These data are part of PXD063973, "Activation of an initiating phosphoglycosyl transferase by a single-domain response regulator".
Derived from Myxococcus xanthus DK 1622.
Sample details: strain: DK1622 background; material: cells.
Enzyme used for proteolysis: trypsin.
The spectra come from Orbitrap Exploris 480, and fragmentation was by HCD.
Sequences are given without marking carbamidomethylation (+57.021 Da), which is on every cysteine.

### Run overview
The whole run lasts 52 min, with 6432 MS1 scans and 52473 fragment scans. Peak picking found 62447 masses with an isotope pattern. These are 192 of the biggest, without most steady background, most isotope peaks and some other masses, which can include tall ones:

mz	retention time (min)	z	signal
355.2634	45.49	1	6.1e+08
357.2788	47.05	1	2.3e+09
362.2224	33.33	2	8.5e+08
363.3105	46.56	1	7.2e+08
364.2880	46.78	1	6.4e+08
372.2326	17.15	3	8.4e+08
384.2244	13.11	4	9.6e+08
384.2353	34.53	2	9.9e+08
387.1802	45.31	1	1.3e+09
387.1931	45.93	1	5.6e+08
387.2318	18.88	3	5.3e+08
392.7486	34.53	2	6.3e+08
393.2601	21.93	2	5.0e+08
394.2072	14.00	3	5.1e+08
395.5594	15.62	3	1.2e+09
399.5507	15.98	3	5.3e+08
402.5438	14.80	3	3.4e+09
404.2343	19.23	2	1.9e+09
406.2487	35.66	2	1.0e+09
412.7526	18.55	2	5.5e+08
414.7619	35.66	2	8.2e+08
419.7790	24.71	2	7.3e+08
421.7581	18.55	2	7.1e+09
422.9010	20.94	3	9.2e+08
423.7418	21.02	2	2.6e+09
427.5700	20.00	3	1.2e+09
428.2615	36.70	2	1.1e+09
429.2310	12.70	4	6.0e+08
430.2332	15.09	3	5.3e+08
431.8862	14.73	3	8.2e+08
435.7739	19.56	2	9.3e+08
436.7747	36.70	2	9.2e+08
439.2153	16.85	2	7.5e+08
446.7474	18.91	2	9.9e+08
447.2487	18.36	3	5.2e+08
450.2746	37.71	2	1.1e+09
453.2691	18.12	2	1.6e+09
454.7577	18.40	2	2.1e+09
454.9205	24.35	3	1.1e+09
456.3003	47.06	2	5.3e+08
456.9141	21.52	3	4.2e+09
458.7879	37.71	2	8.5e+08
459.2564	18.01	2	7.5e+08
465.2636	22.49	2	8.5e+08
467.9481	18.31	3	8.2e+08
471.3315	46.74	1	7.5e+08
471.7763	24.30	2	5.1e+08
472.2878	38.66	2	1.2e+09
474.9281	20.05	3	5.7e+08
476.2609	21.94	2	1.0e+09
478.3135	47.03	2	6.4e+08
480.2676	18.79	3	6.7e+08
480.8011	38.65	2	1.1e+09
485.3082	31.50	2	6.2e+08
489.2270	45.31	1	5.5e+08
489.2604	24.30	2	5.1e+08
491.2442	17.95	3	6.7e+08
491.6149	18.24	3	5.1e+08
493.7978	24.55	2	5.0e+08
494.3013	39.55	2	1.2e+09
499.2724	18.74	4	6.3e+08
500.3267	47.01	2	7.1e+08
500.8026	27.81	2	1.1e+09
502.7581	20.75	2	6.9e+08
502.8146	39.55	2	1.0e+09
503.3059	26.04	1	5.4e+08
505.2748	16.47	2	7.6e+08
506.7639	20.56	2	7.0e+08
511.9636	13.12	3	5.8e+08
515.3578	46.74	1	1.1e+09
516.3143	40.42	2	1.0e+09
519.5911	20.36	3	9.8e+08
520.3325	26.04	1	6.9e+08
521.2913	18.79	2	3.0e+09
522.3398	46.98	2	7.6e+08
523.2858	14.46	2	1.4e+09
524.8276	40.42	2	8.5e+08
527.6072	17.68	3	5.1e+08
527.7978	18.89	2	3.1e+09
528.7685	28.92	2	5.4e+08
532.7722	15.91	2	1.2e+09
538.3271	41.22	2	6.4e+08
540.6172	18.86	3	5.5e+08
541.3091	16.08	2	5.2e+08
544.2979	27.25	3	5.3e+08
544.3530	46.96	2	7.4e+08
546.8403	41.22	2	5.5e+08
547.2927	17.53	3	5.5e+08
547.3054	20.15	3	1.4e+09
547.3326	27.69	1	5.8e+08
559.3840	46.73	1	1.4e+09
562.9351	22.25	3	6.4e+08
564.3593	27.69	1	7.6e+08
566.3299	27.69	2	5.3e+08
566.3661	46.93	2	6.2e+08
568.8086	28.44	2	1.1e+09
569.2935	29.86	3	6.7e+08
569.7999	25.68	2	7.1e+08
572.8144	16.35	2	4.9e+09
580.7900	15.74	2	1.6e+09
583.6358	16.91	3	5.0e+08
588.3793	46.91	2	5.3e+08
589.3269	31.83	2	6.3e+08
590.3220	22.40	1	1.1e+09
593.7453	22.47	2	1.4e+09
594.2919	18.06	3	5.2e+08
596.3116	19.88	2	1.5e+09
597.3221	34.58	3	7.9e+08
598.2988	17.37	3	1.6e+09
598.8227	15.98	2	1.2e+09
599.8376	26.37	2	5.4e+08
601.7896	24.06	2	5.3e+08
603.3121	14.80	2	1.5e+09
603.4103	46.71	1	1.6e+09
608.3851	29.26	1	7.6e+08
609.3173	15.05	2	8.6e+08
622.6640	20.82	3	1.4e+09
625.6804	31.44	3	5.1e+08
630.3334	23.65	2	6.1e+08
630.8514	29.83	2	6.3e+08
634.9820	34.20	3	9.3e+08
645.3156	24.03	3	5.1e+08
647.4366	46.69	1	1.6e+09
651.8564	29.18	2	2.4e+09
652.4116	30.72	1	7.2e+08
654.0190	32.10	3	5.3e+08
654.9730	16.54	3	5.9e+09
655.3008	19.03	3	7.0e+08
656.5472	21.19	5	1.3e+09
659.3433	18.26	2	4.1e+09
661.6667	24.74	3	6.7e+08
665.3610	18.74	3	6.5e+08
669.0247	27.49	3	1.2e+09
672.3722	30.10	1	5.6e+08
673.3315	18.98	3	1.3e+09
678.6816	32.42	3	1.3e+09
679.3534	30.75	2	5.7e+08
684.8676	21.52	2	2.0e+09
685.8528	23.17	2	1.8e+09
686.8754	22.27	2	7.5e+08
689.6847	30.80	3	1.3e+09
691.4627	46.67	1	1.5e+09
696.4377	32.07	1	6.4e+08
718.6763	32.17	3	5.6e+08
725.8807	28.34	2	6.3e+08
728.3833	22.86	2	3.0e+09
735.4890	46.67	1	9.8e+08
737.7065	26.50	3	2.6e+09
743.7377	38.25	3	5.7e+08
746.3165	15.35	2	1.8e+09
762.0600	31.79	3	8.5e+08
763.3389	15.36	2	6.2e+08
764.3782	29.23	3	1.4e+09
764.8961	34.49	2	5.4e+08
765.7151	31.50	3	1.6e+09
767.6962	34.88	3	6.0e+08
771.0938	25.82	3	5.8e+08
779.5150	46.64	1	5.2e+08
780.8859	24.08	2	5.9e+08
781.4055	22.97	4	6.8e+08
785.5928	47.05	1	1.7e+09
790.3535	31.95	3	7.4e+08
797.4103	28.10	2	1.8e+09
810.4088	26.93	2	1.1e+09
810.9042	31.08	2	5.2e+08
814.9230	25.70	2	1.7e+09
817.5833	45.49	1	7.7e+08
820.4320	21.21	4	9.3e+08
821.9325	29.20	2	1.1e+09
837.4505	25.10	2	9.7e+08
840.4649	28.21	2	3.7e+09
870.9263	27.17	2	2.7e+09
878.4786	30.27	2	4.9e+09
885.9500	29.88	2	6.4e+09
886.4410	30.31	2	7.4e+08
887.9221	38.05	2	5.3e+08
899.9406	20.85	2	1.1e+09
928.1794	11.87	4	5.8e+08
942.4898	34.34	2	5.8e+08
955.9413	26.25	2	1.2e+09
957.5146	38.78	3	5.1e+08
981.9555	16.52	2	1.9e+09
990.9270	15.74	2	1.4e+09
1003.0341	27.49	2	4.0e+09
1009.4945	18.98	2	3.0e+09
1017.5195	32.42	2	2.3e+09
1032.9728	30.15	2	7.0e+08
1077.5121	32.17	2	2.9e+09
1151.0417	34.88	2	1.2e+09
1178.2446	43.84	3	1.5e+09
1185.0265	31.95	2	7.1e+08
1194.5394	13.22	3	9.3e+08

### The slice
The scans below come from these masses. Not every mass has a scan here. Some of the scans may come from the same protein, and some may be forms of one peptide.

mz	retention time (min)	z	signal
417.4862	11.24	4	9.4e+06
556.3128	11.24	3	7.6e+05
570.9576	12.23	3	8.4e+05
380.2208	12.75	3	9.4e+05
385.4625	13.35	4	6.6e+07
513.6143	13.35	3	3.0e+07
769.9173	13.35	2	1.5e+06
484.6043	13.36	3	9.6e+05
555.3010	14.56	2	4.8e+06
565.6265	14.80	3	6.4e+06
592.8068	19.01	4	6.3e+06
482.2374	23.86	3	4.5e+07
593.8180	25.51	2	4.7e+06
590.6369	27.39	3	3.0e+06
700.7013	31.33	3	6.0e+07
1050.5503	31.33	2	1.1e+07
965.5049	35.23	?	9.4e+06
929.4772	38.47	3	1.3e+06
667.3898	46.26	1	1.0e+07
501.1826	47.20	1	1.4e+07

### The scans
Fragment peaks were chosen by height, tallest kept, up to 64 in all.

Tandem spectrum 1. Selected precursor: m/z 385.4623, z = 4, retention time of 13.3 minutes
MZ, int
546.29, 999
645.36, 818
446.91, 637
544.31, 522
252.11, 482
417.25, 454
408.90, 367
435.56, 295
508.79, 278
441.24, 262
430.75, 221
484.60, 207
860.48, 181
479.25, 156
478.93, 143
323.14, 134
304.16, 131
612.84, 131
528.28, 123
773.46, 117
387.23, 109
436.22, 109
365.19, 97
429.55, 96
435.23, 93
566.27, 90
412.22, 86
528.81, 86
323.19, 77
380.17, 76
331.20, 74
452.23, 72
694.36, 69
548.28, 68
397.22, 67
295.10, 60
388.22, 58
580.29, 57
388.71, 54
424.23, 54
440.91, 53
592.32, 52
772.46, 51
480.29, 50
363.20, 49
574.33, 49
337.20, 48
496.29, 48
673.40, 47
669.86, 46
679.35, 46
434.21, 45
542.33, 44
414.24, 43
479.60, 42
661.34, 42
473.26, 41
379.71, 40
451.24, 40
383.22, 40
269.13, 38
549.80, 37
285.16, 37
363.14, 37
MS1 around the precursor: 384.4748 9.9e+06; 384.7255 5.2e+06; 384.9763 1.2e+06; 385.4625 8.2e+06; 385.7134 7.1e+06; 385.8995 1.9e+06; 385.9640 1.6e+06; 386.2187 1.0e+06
Labelled peaks: 252.11 int NH, 304.16 y_2, 365.19 int LNH, 387.23 y_6^2, 408.90 y_11^3, 417.25 y_3, 424.23 a_4, 430.75 y_7^2, 434.21 b_4-H2O, 446.91 y_12^3, 452.23 b_4, 484.60 y_13^3, 508.79 y_9^2, 528.28 y_4-H2O, 544.31 y_10^2, 546.29 y_4, 612.84 y_11^2, 645.36 y_5, 661.34 b_7-H2O, 669.86 y_12^2, 773.46 y_6, 860.48 y_7
Peptide candidates: {"SLNHAGVSKVEIER": 0.99}
Likely co-fragmented peptide: VGQVVVGKVDR [z=3] - 285.16 b_3, 574.33 y_5, 673.40 y_6, 772.46 y_7

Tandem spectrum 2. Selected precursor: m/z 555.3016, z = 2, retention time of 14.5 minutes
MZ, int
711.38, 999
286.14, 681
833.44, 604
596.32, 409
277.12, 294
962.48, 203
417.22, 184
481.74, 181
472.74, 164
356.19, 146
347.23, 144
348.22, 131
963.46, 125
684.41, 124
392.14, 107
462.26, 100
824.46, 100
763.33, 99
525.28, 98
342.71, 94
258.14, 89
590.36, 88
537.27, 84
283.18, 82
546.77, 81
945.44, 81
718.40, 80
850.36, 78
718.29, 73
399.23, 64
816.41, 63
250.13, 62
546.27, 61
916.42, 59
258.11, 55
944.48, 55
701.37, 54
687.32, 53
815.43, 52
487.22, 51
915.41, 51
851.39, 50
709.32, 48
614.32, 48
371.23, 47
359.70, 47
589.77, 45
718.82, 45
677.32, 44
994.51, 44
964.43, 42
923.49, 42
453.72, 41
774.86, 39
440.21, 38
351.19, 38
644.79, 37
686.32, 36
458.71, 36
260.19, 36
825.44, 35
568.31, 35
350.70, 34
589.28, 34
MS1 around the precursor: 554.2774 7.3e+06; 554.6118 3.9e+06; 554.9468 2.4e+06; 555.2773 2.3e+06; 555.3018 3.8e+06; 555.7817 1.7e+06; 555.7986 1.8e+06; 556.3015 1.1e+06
Labelled peaks: 258.14 a_3, 283.18 int PGK, 286.14 b_3, 356.19 y_8^2, 399.23 b_4, 462.26 b_10^2, 525.28 int PGKGGQ, 614.32 y_7, 711.38 y_8, 824.46 y_9, 923.49 b_10
Peptide candidates: {"GEVLPGKGGQAP": 0.45}

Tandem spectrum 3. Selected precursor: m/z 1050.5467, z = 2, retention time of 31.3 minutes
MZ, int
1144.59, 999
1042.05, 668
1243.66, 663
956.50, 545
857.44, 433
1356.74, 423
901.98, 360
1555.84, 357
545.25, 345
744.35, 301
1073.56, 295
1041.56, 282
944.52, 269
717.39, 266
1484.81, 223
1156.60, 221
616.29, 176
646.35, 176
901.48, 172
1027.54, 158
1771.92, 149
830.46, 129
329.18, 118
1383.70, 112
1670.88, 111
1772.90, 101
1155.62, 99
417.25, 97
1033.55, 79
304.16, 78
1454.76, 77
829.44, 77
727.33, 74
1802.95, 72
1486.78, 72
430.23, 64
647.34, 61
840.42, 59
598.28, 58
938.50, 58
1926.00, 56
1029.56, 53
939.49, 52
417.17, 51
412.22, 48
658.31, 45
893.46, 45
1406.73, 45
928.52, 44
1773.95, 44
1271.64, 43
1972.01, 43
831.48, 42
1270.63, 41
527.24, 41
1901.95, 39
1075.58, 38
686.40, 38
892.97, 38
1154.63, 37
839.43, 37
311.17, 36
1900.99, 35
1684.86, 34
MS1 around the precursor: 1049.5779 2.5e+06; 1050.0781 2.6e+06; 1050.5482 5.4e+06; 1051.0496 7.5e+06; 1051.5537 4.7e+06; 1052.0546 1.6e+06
Labelled peaks: 304.16 y_2, 311.17 b_3-H2O, 329.18 b_3, 412.22 b_4-H2O, 417.25 y_3, 430.23 b_4, 527.24 b_5-H2O, 545.25 b_5, 598.28 b_6-H2O, 616.29 b_6, 646.35 y_5, 717.39 y_6, 727.33 b_7-NH3, 744.35 b_7, 829.44 a_8, 830.46 y_7, 839.43 b_8-H2O, 857.44 b_8, 928.52 a_9, 938.50 b_9-H2O, 944.52 y_8, 956.50 b_9, 1027.54 b_10, 1041.56 precursor-H2O^2, 1042.05 precursor-NH3^2, 1073.56 y_9, 1144.59 y_10, 1156.60 b_11, 1243.66 y_11, 1270.63 b_12, 1271.64 b_12 iso1, 1356.74 y_12, 1383.70 b_13, 1454.76 b_14, 1484.81 y_13, 1555.84 y_14, 1670.88 y_15, 1771.92 y_16, 1926.00 b_18, 1972.01 y_18
Peptide candidates: {"KAETDAQLVAENIATQLER": 0.99}

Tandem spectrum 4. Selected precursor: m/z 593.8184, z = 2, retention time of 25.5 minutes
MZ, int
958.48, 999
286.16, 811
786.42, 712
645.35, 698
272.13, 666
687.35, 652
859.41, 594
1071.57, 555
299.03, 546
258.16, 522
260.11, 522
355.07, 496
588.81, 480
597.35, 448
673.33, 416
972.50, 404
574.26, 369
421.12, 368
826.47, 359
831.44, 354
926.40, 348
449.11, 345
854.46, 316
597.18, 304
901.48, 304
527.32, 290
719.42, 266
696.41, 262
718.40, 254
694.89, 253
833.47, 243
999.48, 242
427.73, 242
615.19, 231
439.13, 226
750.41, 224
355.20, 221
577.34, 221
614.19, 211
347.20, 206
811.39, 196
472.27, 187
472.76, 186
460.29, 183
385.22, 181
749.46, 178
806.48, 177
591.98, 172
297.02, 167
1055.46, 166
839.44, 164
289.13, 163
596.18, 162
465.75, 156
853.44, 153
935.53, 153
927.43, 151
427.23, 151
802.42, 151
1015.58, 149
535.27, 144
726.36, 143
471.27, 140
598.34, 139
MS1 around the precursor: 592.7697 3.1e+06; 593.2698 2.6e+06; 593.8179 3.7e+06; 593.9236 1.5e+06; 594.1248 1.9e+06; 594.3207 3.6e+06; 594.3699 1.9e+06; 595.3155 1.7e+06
Labelled peaks: 258.16 a_2, 286.16 b_2, 385.22 b_3, 802.42 y_7, 859.41 b_7, 901.48 y_8, 958.48 b_8, 1071.57 b_9
Peptide candidates: {"VWVCKGEVLP": 0.99}

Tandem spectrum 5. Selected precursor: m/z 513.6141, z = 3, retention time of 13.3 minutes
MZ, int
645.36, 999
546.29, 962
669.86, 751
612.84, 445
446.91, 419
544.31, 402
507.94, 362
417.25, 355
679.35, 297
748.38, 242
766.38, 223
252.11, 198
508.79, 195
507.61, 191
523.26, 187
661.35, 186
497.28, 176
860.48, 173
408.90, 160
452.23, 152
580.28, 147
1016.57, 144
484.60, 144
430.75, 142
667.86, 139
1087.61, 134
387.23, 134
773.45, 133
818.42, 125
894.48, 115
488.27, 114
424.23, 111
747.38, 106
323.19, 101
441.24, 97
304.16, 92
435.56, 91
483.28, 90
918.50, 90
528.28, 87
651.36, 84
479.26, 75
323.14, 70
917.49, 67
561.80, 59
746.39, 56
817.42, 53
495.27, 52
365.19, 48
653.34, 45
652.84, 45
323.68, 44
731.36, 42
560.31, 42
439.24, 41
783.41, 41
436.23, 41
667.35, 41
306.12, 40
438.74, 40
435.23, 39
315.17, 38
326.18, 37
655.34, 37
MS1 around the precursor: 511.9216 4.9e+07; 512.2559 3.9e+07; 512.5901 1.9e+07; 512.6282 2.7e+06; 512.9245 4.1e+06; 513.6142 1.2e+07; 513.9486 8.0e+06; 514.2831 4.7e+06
The same neutral mass as scan 1, at another charge and at about the same time. The peaks in common include scan 1's y_7^2, y_9^2, y_10^2, y_11^2, y_11^3, y_12^2, y_12^3 and y_13^3.
Labelled peaks: 252.11 int NH, 304.16 y_2, 315.17 b_3, 365.19 int LNH, 387.23 y_6^2, 408.90 y_11^3, 417.25 y_3, 424.23 a_4, 430.75 y_7^2, 436.23 int LNHA, 438.74 b_9-H2O^2, 446.91 y_12^3, 452.23 b_4, 484.60 y_13^3, 488.27 b_10-H2O^2, 495.27 a_5, 497.28 b_10^2, 507.61 precursor-H2O^3, 507.94 precursor-NH3^3, 508.79 y_9^2, 523.26 b_5, 528.28 y_4-H2O, 544.31 y_10^2, 546.29 y_4, 561.80 b_11^2, 580.28 b_6, 612.84 y_11^2, 645.36 y_5, 651.36 a_7, 661.35 b_7-H2O, 669.86 y_12^2, 679.35 b_7, 748.38 b_8-H2O, 766.38 b_8, 773.45 y_6, 860.48 y_7, 894.48 b_9, 1016.57 y_9, 1087.61 y_10
Peptide candidates: {"SLNHAGVSKVEIER": 0.99}

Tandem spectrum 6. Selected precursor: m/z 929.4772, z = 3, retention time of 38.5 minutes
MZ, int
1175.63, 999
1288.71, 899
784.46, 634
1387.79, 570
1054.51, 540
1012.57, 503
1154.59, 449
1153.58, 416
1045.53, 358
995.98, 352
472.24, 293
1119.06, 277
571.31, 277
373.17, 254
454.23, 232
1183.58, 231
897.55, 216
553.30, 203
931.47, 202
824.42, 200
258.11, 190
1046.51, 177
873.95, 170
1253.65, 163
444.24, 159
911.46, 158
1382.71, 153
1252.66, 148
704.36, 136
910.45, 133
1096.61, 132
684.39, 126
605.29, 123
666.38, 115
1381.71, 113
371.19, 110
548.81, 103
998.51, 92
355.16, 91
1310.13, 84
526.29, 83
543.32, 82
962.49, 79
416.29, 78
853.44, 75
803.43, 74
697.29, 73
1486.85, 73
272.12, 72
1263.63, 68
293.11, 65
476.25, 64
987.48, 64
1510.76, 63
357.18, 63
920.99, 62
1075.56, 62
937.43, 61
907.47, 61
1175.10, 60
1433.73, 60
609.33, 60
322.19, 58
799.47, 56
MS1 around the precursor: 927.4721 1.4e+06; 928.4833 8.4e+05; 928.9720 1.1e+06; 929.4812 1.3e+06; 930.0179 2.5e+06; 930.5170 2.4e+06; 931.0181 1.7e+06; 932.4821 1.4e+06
Labelled peaks: -
Peptide candidates: none found
Several fragments fit a peptide of similar m/z: SLGDVVLYDIPAAEGLVK [z=2] - 373.17 b_4, 416.29 y_4, 472.24 b_5, 571.31 b_6, 684.39 b_7, 784.46 y_8, 962.49 b_9, 1012.57 y_10, 1075.56 b_10, 1175.63 y_11, 1288.71 y_12, 1387.79 y_13, 1486.85 y_14

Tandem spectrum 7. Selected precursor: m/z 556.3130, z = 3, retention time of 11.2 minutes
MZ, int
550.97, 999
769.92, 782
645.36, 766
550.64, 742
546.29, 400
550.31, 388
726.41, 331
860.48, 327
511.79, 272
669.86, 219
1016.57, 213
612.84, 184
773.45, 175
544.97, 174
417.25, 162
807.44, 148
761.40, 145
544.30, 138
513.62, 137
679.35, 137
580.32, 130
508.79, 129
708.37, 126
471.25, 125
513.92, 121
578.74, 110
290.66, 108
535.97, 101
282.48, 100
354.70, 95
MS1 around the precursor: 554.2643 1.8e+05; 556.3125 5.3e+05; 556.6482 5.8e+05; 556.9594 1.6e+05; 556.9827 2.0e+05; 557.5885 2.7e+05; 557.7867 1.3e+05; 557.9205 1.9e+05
Relative to scan 5, the neutral mass is about 128.10 Da heavier. Recurring here: scan 5's y_5, y_6, y_7, y_9, y_9^2, y_10^2, y_11^2 and y_12^2. Shifted by that mass: scan 5's b_4 to 580.32 (b_5 here), b_6 to 708.37 (b_7 here), b_7 to 807.44 (b_8 here).
Labelled peaks: 290.66 b_5^2, 354.70 b_7^2, 417.25 y_3, 508.79 y_9^2, 511.79 b_10^2, 513.62 y_14^3, 544.30 y_10^2, 546.29 y_4, 550.31 precursor-H2O^3, 550.64 precursor-NH3^3, 550.97 precursor-NH3^3 iso1, 580.32 b_5, 612.84 y_11^2, 645.36 y_5, 669.86 y_12^2, 708.37 b_7, 726.41 y_13^2, 761.40 y_14-NH3^2, 769.92 y_14^2, 773.45 y_6, 807.44 b_8, 860.48 y_7, 1016.57 y_9
Peptide candidates: {"KSLNHAGVSKVEIER": 0.99}

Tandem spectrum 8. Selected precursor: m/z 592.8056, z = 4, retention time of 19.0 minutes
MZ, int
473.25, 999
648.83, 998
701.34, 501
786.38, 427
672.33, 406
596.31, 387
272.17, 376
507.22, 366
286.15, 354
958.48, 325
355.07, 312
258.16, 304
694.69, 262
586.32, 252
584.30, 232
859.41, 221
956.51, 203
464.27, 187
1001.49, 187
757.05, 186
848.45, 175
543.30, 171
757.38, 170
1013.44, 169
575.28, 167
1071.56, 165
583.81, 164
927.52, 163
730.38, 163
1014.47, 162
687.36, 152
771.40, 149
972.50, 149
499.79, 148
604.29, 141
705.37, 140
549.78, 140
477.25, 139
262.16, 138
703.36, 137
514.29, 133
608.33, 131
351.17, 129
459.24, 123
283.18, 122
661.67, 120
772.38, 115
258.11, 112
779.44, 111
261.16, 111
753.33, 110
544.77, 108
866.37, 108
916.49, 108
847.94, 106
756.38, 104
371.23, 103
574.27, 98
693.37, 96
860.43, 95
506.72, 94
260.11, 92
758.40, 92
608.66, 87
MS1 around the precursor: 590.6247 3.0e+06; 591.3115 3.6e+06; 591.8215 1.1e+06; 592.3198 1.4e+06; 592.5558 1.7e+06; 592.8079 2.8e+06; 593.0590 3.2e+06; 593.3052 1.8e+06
Labelled peaks: 258.16 a_2, 283.18 int PGK, 351.17 y_6^2, 473.25 y_4, 604.29 y_5, 648.83 y_13^2, 661.67 y_19^3, 694.69 y_20^3, 701.34 y_6, 705.37 y_14^2, 772.38 y_7, 847.94 y_17^2, 848.45 y_17^2 iso1, 859.41 b_7, 958.48 b_8, 1014.47 y_10, 1071.56 b_9
Peptide candidates: {"VWVCKGEVLPGKGGQAPMPSNR at M+1": 0.99}

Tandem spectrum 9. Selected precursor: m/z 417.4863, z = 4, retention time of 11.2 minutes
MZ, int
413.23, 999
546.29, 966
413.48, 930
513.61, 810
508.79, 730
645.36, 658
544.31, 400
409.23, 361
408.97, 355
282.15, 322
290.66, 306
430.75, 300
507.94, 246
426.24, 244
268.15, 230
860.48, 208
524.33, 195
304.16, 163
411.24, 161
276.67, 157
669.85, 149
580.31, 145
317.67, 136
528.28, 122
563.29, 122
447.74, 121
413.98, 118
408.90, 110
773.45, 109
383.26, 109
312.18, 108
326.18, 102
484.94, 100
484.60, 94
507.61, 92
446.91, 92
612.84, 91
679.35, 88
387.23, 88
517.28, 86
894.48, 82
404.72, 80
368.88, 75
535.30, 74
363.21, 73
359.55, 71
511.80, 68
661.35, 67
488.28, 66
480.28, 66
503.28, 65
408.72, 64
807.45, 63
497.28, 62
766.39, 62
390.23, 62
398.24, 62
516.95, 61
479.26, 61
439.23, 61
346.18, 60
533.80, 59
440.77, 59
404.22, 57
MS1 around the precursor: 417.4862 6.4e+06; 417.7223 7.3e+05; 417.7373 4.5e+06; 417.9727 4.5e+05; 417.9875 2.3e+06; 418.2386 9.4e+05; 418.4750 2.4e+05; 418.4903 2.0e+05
The same neutral mass as scan 7, at another charge and at about the same time. Shared peaks include scan 7's y_5, y_6, y_7, y_9^2, y_10^2, y_11^2, y_12^2 and y_14^3.
Labelled peaks: 282.15 b_5-NH3^2, 290.66 b_5^2, 304.16 y_2, 317.67 b_6-NH3^2, 326.18 b_6^2, 346.18 b_7-NH3^2, 363.21 y_10^3, 387.23 y_6^2, 404.22 b_8^2, 408.90 y_11^3, 413.23 precursor-NH3^4, 413.48 precursor-NH3^4 iso1, 426.24 b_4-NH3, 430.75 y_7^2, 439.23 b_9-NH3^2, 446.91 y_12^3, 447.74 b_9^2, 480.28 y_8^2, 484.60 y_13^3, 484.94 y_13^3 iso1, 503.28 b_10-NH3^2, 508.79 y_9^2, 511.80 b_10^2, 513.61 y_14^3, 528.28 y_4-H2O, 535.30 y_10-H2O^2, 544.31 y_10^2, 546.29 y_4, 563.29 b_5-NH3, 580.31 b_5, 612.84 y_11^2, 645.36 y_5, 661.35 y_12-NH3^2, 669.85 y_12^2, 773.45 y_6, 807.45 b_8, 860.48 y_7, 894.48 b_9
Peptide candidates: {"KSLNHAGVSKVEIER": 0.99}

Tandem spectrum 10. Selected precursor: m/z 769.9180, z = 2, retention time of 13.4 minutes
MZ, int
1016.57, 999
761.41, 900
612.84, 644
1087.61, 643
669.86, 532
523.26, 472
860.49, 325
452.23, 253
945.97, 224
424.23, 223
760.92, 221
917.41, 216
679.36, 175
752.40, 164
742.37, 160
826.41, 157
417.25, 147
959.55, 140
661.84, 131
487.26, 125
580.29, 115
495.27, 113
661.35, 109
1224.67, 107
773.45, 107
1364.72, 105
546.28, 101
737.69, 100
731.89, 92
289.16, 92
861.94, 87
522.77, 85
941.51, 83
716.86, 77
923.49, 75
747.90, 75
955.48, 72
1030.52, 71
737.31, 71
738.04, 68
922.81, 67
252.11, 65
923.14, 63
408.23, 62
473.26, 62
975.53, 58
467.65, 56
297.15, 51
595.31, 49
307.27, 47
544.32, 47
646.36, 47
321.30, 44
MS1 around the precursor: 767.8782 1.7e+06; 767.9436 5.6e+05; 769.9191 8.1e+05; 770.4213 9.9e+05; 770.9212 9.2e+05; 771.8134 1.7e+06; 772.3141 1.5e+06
Same neutral mass as scan 5, at another charge and at about the same time. The peaks in common include that scan's y_3, y_4, y_6, y_7, y_9, y_10, y_11^2 and y_12^2.
Labelled peaks: 252.11 int NH, 297.15 b_3-H2O, 417.25 y_3, 424.23 a_4, 452.23 b_4, 495.27 a_5, 523.26 b_5, 546.28 y_4, 580.29 b_6, 612.84 y_11^2, 661.35 b_7-H2O, 669.86 y_12^2, 679.36 b_7, 761.41 precursor-NH3^2, 773.45 y_6, 860.49 y_7, 959.55 y_8, 975.53 b_10-H2O, 1016.57 y_9, 1087.61 y_10, 1224.67 y_11, 1364.72 b_13
Peptide candidates: {"SLNHAGVSKVEIER": 0.99}

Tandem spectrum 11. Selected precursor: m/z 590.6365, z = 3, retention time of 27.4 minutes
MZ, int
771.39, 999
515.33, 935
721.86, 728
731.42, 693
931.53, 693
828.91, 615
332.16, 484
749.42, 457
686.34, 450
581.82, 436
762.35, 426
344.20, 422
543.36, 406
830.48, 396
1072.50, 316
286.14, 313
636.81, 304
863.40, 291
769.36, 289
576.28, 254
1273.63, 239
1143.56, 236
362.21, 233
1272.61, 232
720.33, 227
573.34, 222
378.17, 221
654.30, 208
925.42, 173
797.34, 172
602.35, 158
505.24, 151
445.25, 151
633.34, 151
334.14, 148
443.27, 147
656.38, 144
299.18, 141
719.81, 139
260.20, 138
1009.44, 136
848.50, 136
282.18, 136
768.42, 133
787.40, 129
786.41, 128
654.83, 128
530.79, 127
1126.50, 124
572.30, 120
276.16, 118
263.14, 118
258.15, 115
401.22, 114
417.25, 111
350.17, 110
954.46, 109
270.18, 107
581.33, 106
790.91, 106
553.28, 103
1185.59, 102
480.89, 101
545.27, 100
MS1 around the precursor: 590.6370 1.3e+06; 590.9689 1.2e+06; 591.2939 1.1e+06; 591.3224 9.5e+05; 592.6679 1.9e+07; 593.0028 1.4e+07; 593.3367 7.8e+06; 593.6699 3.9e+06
Labelled peaks: 258.15 y_2-H2O, 270.18 int VAV, 276.16 y_2, 286.14 int DVA, 636.81 y_10^2, 686.34 y_11^2, 721.86 y_12^2, 771.39 y_13^2, 797.34 y_6, 828.91 y_14^2, 925.42 y_7, 1072.50 y_8, 1185.59 y_9, 1272.61 y_10
Peptide candidates: {"LDVAVSLFKNDEYEK": 0.99}
Likely co-fragmented peptide: TFTVGMPVTVK [z=2] - 350.17 b_3, 731.42 y_7, 830.48 y_8, 931.53 y_9

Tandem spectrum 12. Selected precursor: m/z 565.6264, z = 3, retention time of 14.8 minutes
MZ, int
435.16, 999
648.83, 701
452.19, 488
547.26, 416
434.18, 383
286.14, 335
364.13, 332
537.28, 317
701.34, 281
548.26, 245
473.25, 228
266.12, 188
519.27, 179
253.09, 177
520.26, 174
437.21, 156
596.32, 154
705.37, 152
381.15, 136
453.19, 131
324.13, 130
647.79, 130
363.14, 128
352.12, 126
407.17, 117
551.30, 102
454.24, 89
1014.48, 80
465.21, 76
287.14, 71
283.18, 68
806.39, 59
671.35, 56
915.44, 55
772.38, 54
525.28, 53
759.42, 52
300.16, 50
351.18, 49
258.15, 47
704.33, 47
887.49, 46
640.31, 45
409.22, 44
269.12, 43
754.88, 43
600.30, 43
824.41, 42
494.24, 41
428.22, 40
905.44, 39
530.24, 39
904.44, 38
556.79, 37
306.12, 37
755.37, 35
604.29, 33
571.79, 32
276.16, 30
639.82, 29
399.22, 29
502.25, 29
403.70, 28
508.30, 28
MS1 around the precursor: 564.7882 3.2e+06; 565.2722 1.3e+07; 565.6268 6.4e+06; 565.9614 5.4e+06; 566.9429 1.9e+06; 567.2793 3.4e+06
Labelled peaks: 258.15 a_3, 283.18 int PGK, 286.14 b_3, 351.18 y_6^2, 399.22 b_4, 473.25 y_4, 525.28 int PGKGGQ, 571.79 y_11^2, 600.30 y_12^2, 604.29 y_5, 639.82 y_13-H2O^2, 640.31 y_13-NH3^2, 648.83 y_13^2, 701.34 y_6, 705.37 y_14^2, 772.38 y_7, 1014.48 y_10
Peptide candidates: {"GEVLPGKGGQAPMPSNR": 0.99}

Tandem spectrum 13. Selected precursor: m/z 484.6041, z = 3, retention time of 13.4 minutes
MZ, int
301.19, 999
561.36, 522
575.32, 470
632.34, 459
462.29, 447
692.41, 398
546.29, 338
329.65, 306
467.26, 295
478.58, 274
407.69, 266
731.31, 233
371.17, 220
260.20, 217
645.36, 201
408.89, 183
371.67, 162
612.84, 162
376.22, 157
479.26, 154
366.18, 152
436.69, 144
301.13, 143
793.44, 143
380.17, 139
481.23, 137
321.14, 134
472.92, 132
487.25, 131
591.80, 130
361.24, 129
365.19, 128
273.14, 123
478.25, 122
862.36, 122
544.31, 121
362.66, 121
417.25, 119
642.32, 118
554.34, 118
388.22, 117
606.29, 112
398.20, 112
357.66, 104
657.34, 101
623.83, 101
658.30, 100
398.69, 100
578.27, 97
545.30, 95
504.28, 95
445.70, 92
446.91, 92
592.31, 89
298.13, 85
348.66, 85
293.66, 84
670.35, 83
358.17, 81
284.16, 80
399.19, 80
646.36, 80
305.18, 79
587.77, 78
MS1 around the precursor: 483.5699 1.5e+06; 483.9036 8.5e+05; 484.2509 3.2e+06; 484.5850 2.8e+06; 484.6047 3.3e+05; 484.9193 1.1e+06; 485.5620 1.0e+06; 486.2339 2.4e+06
Against scan 1, this peptide measures about 87.03 Da lighter. The two peak together, so the shorter may have broken off the longer in the ion source. Recurring here: scan 1's y_3, y_4, y_5, y_10^2, y_11^2, y_11^3 and y_12^3. Shifted by that mass: scan 1's b_4 to 365.19 (b_3 here).
Labelled peaks: 365.19 b_3, 408.89 y_11^3, 417.25 y_3, 446.91 y_12^3, 544.31 y_10^2, 546.29 y_4, 612.84 y_11^2, 645.36 y_5
Peptide candidates: {"LNHAGVSKVEIER": 0.85}

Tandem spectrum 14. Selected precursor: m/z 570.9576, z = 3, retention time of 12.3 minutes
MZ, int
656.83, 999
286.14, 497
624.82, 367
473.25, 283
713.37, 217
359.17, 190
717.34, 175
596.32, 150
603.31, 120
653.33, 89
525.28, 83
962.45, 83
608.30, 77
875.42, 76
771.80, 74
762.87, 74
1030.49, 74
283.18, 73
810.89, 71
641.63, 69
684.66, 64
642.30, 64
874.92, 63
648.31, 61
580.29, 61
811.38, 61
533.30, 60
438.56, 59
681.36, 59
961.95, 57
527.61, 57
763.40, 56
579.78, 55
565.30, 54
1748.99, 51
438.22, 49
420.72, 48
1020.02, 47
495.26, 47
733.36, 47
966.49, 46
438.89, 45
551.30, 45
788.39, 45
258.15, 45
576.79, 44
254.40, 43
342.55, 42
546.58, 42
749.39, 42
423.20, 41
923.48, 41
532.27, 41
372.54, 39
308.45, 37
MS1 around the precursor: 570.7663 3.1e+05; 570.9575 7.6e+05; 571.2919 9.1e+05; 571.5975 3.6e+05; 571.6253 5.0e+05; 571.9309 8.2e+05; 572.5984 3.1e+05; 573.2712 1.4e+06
Against scan 12, this peptide measures about 15.99 Da heavier. Recurring here: that scan's b_3 and y_4. Moved by the same mass, divided by the ion's charge: that scan's y_6 to 717.34, y_6^2 to 359.17, y_10 to 1030.49, y_12^2 to 608.30, y_13^2 to 656.83.
Labelled peaks: 258.15 a_3, 283.18 int PGK, 286.14 b_3, 359.17 y_6^2, 473.25 y_4, 525.28 int PGKGGQ, 608.30 y_12^2, 624.82 y_13-CH4SO^2, 648.31 y_13-NH3^2, 653.33 y_6-CH4SO, 656.83 y_13^2, 713.37 y_14^2, 717.34 y_6, 1030.49 y_10
Peptide candidates: {"GEVLPGKGGQAPM[Oxidation]PSNR": 0.99}

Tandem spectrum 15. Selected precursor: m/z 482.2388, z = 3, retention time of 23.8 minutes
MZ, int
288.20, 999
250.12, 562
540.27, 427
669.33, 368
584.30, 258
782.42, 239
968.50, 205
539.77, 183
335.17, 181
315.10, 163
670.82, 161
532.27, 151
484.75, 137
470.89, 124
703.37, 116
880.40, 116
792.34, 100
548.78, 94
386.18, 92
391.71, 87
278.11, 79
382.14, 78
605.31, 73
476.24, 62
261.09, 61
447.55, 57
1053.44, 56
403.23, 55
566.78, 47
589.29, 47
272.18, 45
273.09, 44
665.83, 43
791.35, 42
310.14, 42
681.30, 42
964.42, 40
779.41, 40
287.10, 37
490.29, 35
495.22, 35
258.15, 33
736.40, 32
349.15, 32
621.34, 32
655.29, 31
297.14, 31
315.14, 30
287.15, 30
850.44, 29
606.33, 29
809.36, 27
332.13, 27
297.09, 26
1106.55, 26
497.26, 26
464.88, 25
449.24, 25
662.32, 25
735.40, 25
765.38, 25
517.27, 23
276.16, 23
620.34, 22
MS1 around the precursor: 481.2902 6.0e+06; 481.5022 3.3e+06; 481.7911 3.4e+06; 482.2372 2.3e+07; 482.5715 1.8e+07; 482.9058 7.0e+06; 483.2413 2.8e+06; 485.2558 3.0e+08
Labelled peaks: 250.12 a_2, 261.09 b_2-NH3, 278.11 b_2, 287.15 int QW-CO, 288.20 y_2, 315.14 int QW, 332.13 b_3-NH3, 335.17 y_5^2, 349.15 b_3, 382.14 int HED, 386.18 int AQW, 391.71 y_6^2, 403.23 y_3, 476.24 precursor-H2O^3, 484.75 y_7^2, 495.22 int LHED, 532.27 y_4, 539.77 y_8-H2O^2, 540.27 y_8-NH3^2, 548.78 y_8^2, 584.30 y_9^2, 665.83 y_10^2, 669.33 y_5, 765.38 y_6-NH3, 782.42 y_6, 968.50 y_7
Peptide candidates: {"NYAQWLHEDIR": 0.99}

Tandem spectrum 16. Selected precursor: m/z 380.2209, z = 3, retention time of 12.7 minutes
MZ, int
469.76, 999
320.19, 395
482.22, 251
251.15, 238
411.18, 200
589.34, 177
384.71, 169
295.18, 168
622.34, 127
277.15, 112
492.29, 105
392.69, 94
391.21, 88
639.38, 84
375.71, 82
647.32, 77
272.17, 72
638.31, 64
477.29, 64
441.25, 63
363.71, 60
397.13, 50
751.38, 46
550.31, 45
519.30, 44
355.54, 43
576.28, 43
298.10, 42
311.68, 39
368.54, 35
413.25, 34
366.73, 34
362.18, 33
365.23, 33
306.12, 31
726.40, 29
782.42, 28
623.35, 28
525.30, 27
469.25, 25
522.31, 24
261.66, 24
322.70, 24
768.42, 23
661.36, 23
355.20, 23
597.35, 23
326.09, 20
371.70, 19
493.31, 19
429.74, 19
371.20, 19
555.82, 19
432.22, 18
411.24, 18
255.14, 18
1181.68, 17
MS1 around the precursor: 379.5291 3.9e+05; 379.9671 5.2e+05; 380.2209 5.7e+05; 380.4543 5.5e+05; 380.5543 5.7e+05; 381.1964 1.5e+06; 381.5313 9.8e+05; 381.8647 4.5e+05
Labelled peaks: 295.18 y_5^2, 362.18 y_3-NH3, 363.71 y_6^2, 413.25 b_4, 477.29 y_8^2, 492.29 y_4, 550.31 b_5, 589.34 y_5, 726.40 y_6
Peptide candidates: {"GQKVHPIGFR": 0.90}

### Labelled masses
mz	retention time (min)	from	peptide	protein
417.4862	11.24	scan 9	KSLNHAGVSKVEIER	rpsC
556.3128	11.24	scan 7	KSLNHAGVSKVEIER	rpsC
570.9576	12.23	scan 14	GEVLPGKGGQAPM[Oxidation]PSNR	rpsC
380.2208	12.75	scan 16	GQKVHPIGFR	rpsC
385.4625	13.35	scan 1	SLNHAGVSKVEIER	rpsC
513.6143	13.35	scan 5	SLNHAGVSKVEIER	rpsC
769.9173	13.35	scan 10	SLNHAGVSKVEIER	rpsC
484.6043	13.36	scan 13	LNHAGVSKVEIER	rpsC
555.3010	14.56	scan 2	GEVLPGKGGQAP (only a guess)	rpsC, if the peptide is right
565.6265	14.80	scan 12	GEVLPGKGGQAPMPSNR	rpsC
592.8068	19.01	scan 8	VWVCKGEVLPGKGGQAPMPSNR at M+1	rpsC
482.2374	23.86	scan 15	NYAQWLHEDIR	rpsC
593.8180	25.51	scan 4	VWVCKGEVLP	rpsC
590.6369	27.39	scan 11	LDVAVSLFKNDEYEK	Tetratricopeptide repeat protein (Q1D9B3)
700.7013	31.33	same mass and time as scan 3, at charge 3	KAETDAQLVAENIATQLER	rpsC
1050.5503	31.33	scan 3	KAETDAQLVAENIATQLER	rpsC
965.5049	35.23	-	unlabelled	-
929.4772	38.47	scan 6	unlabelled	-
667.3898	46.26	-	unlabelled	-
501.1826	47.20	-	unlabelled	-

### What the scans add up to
- Scans 1, 3, 4, 5, 7, 8, 9, 10, 12, 13, 14, 15 and 16: 9 peptides of Small ribosomal subunit protein uS3 (rpsC, Q1D769). These scans cover residues 2-11, 27-37, 44-58, 107-125 and 199-220 of its 220 residues. Scan 2 may belong here too.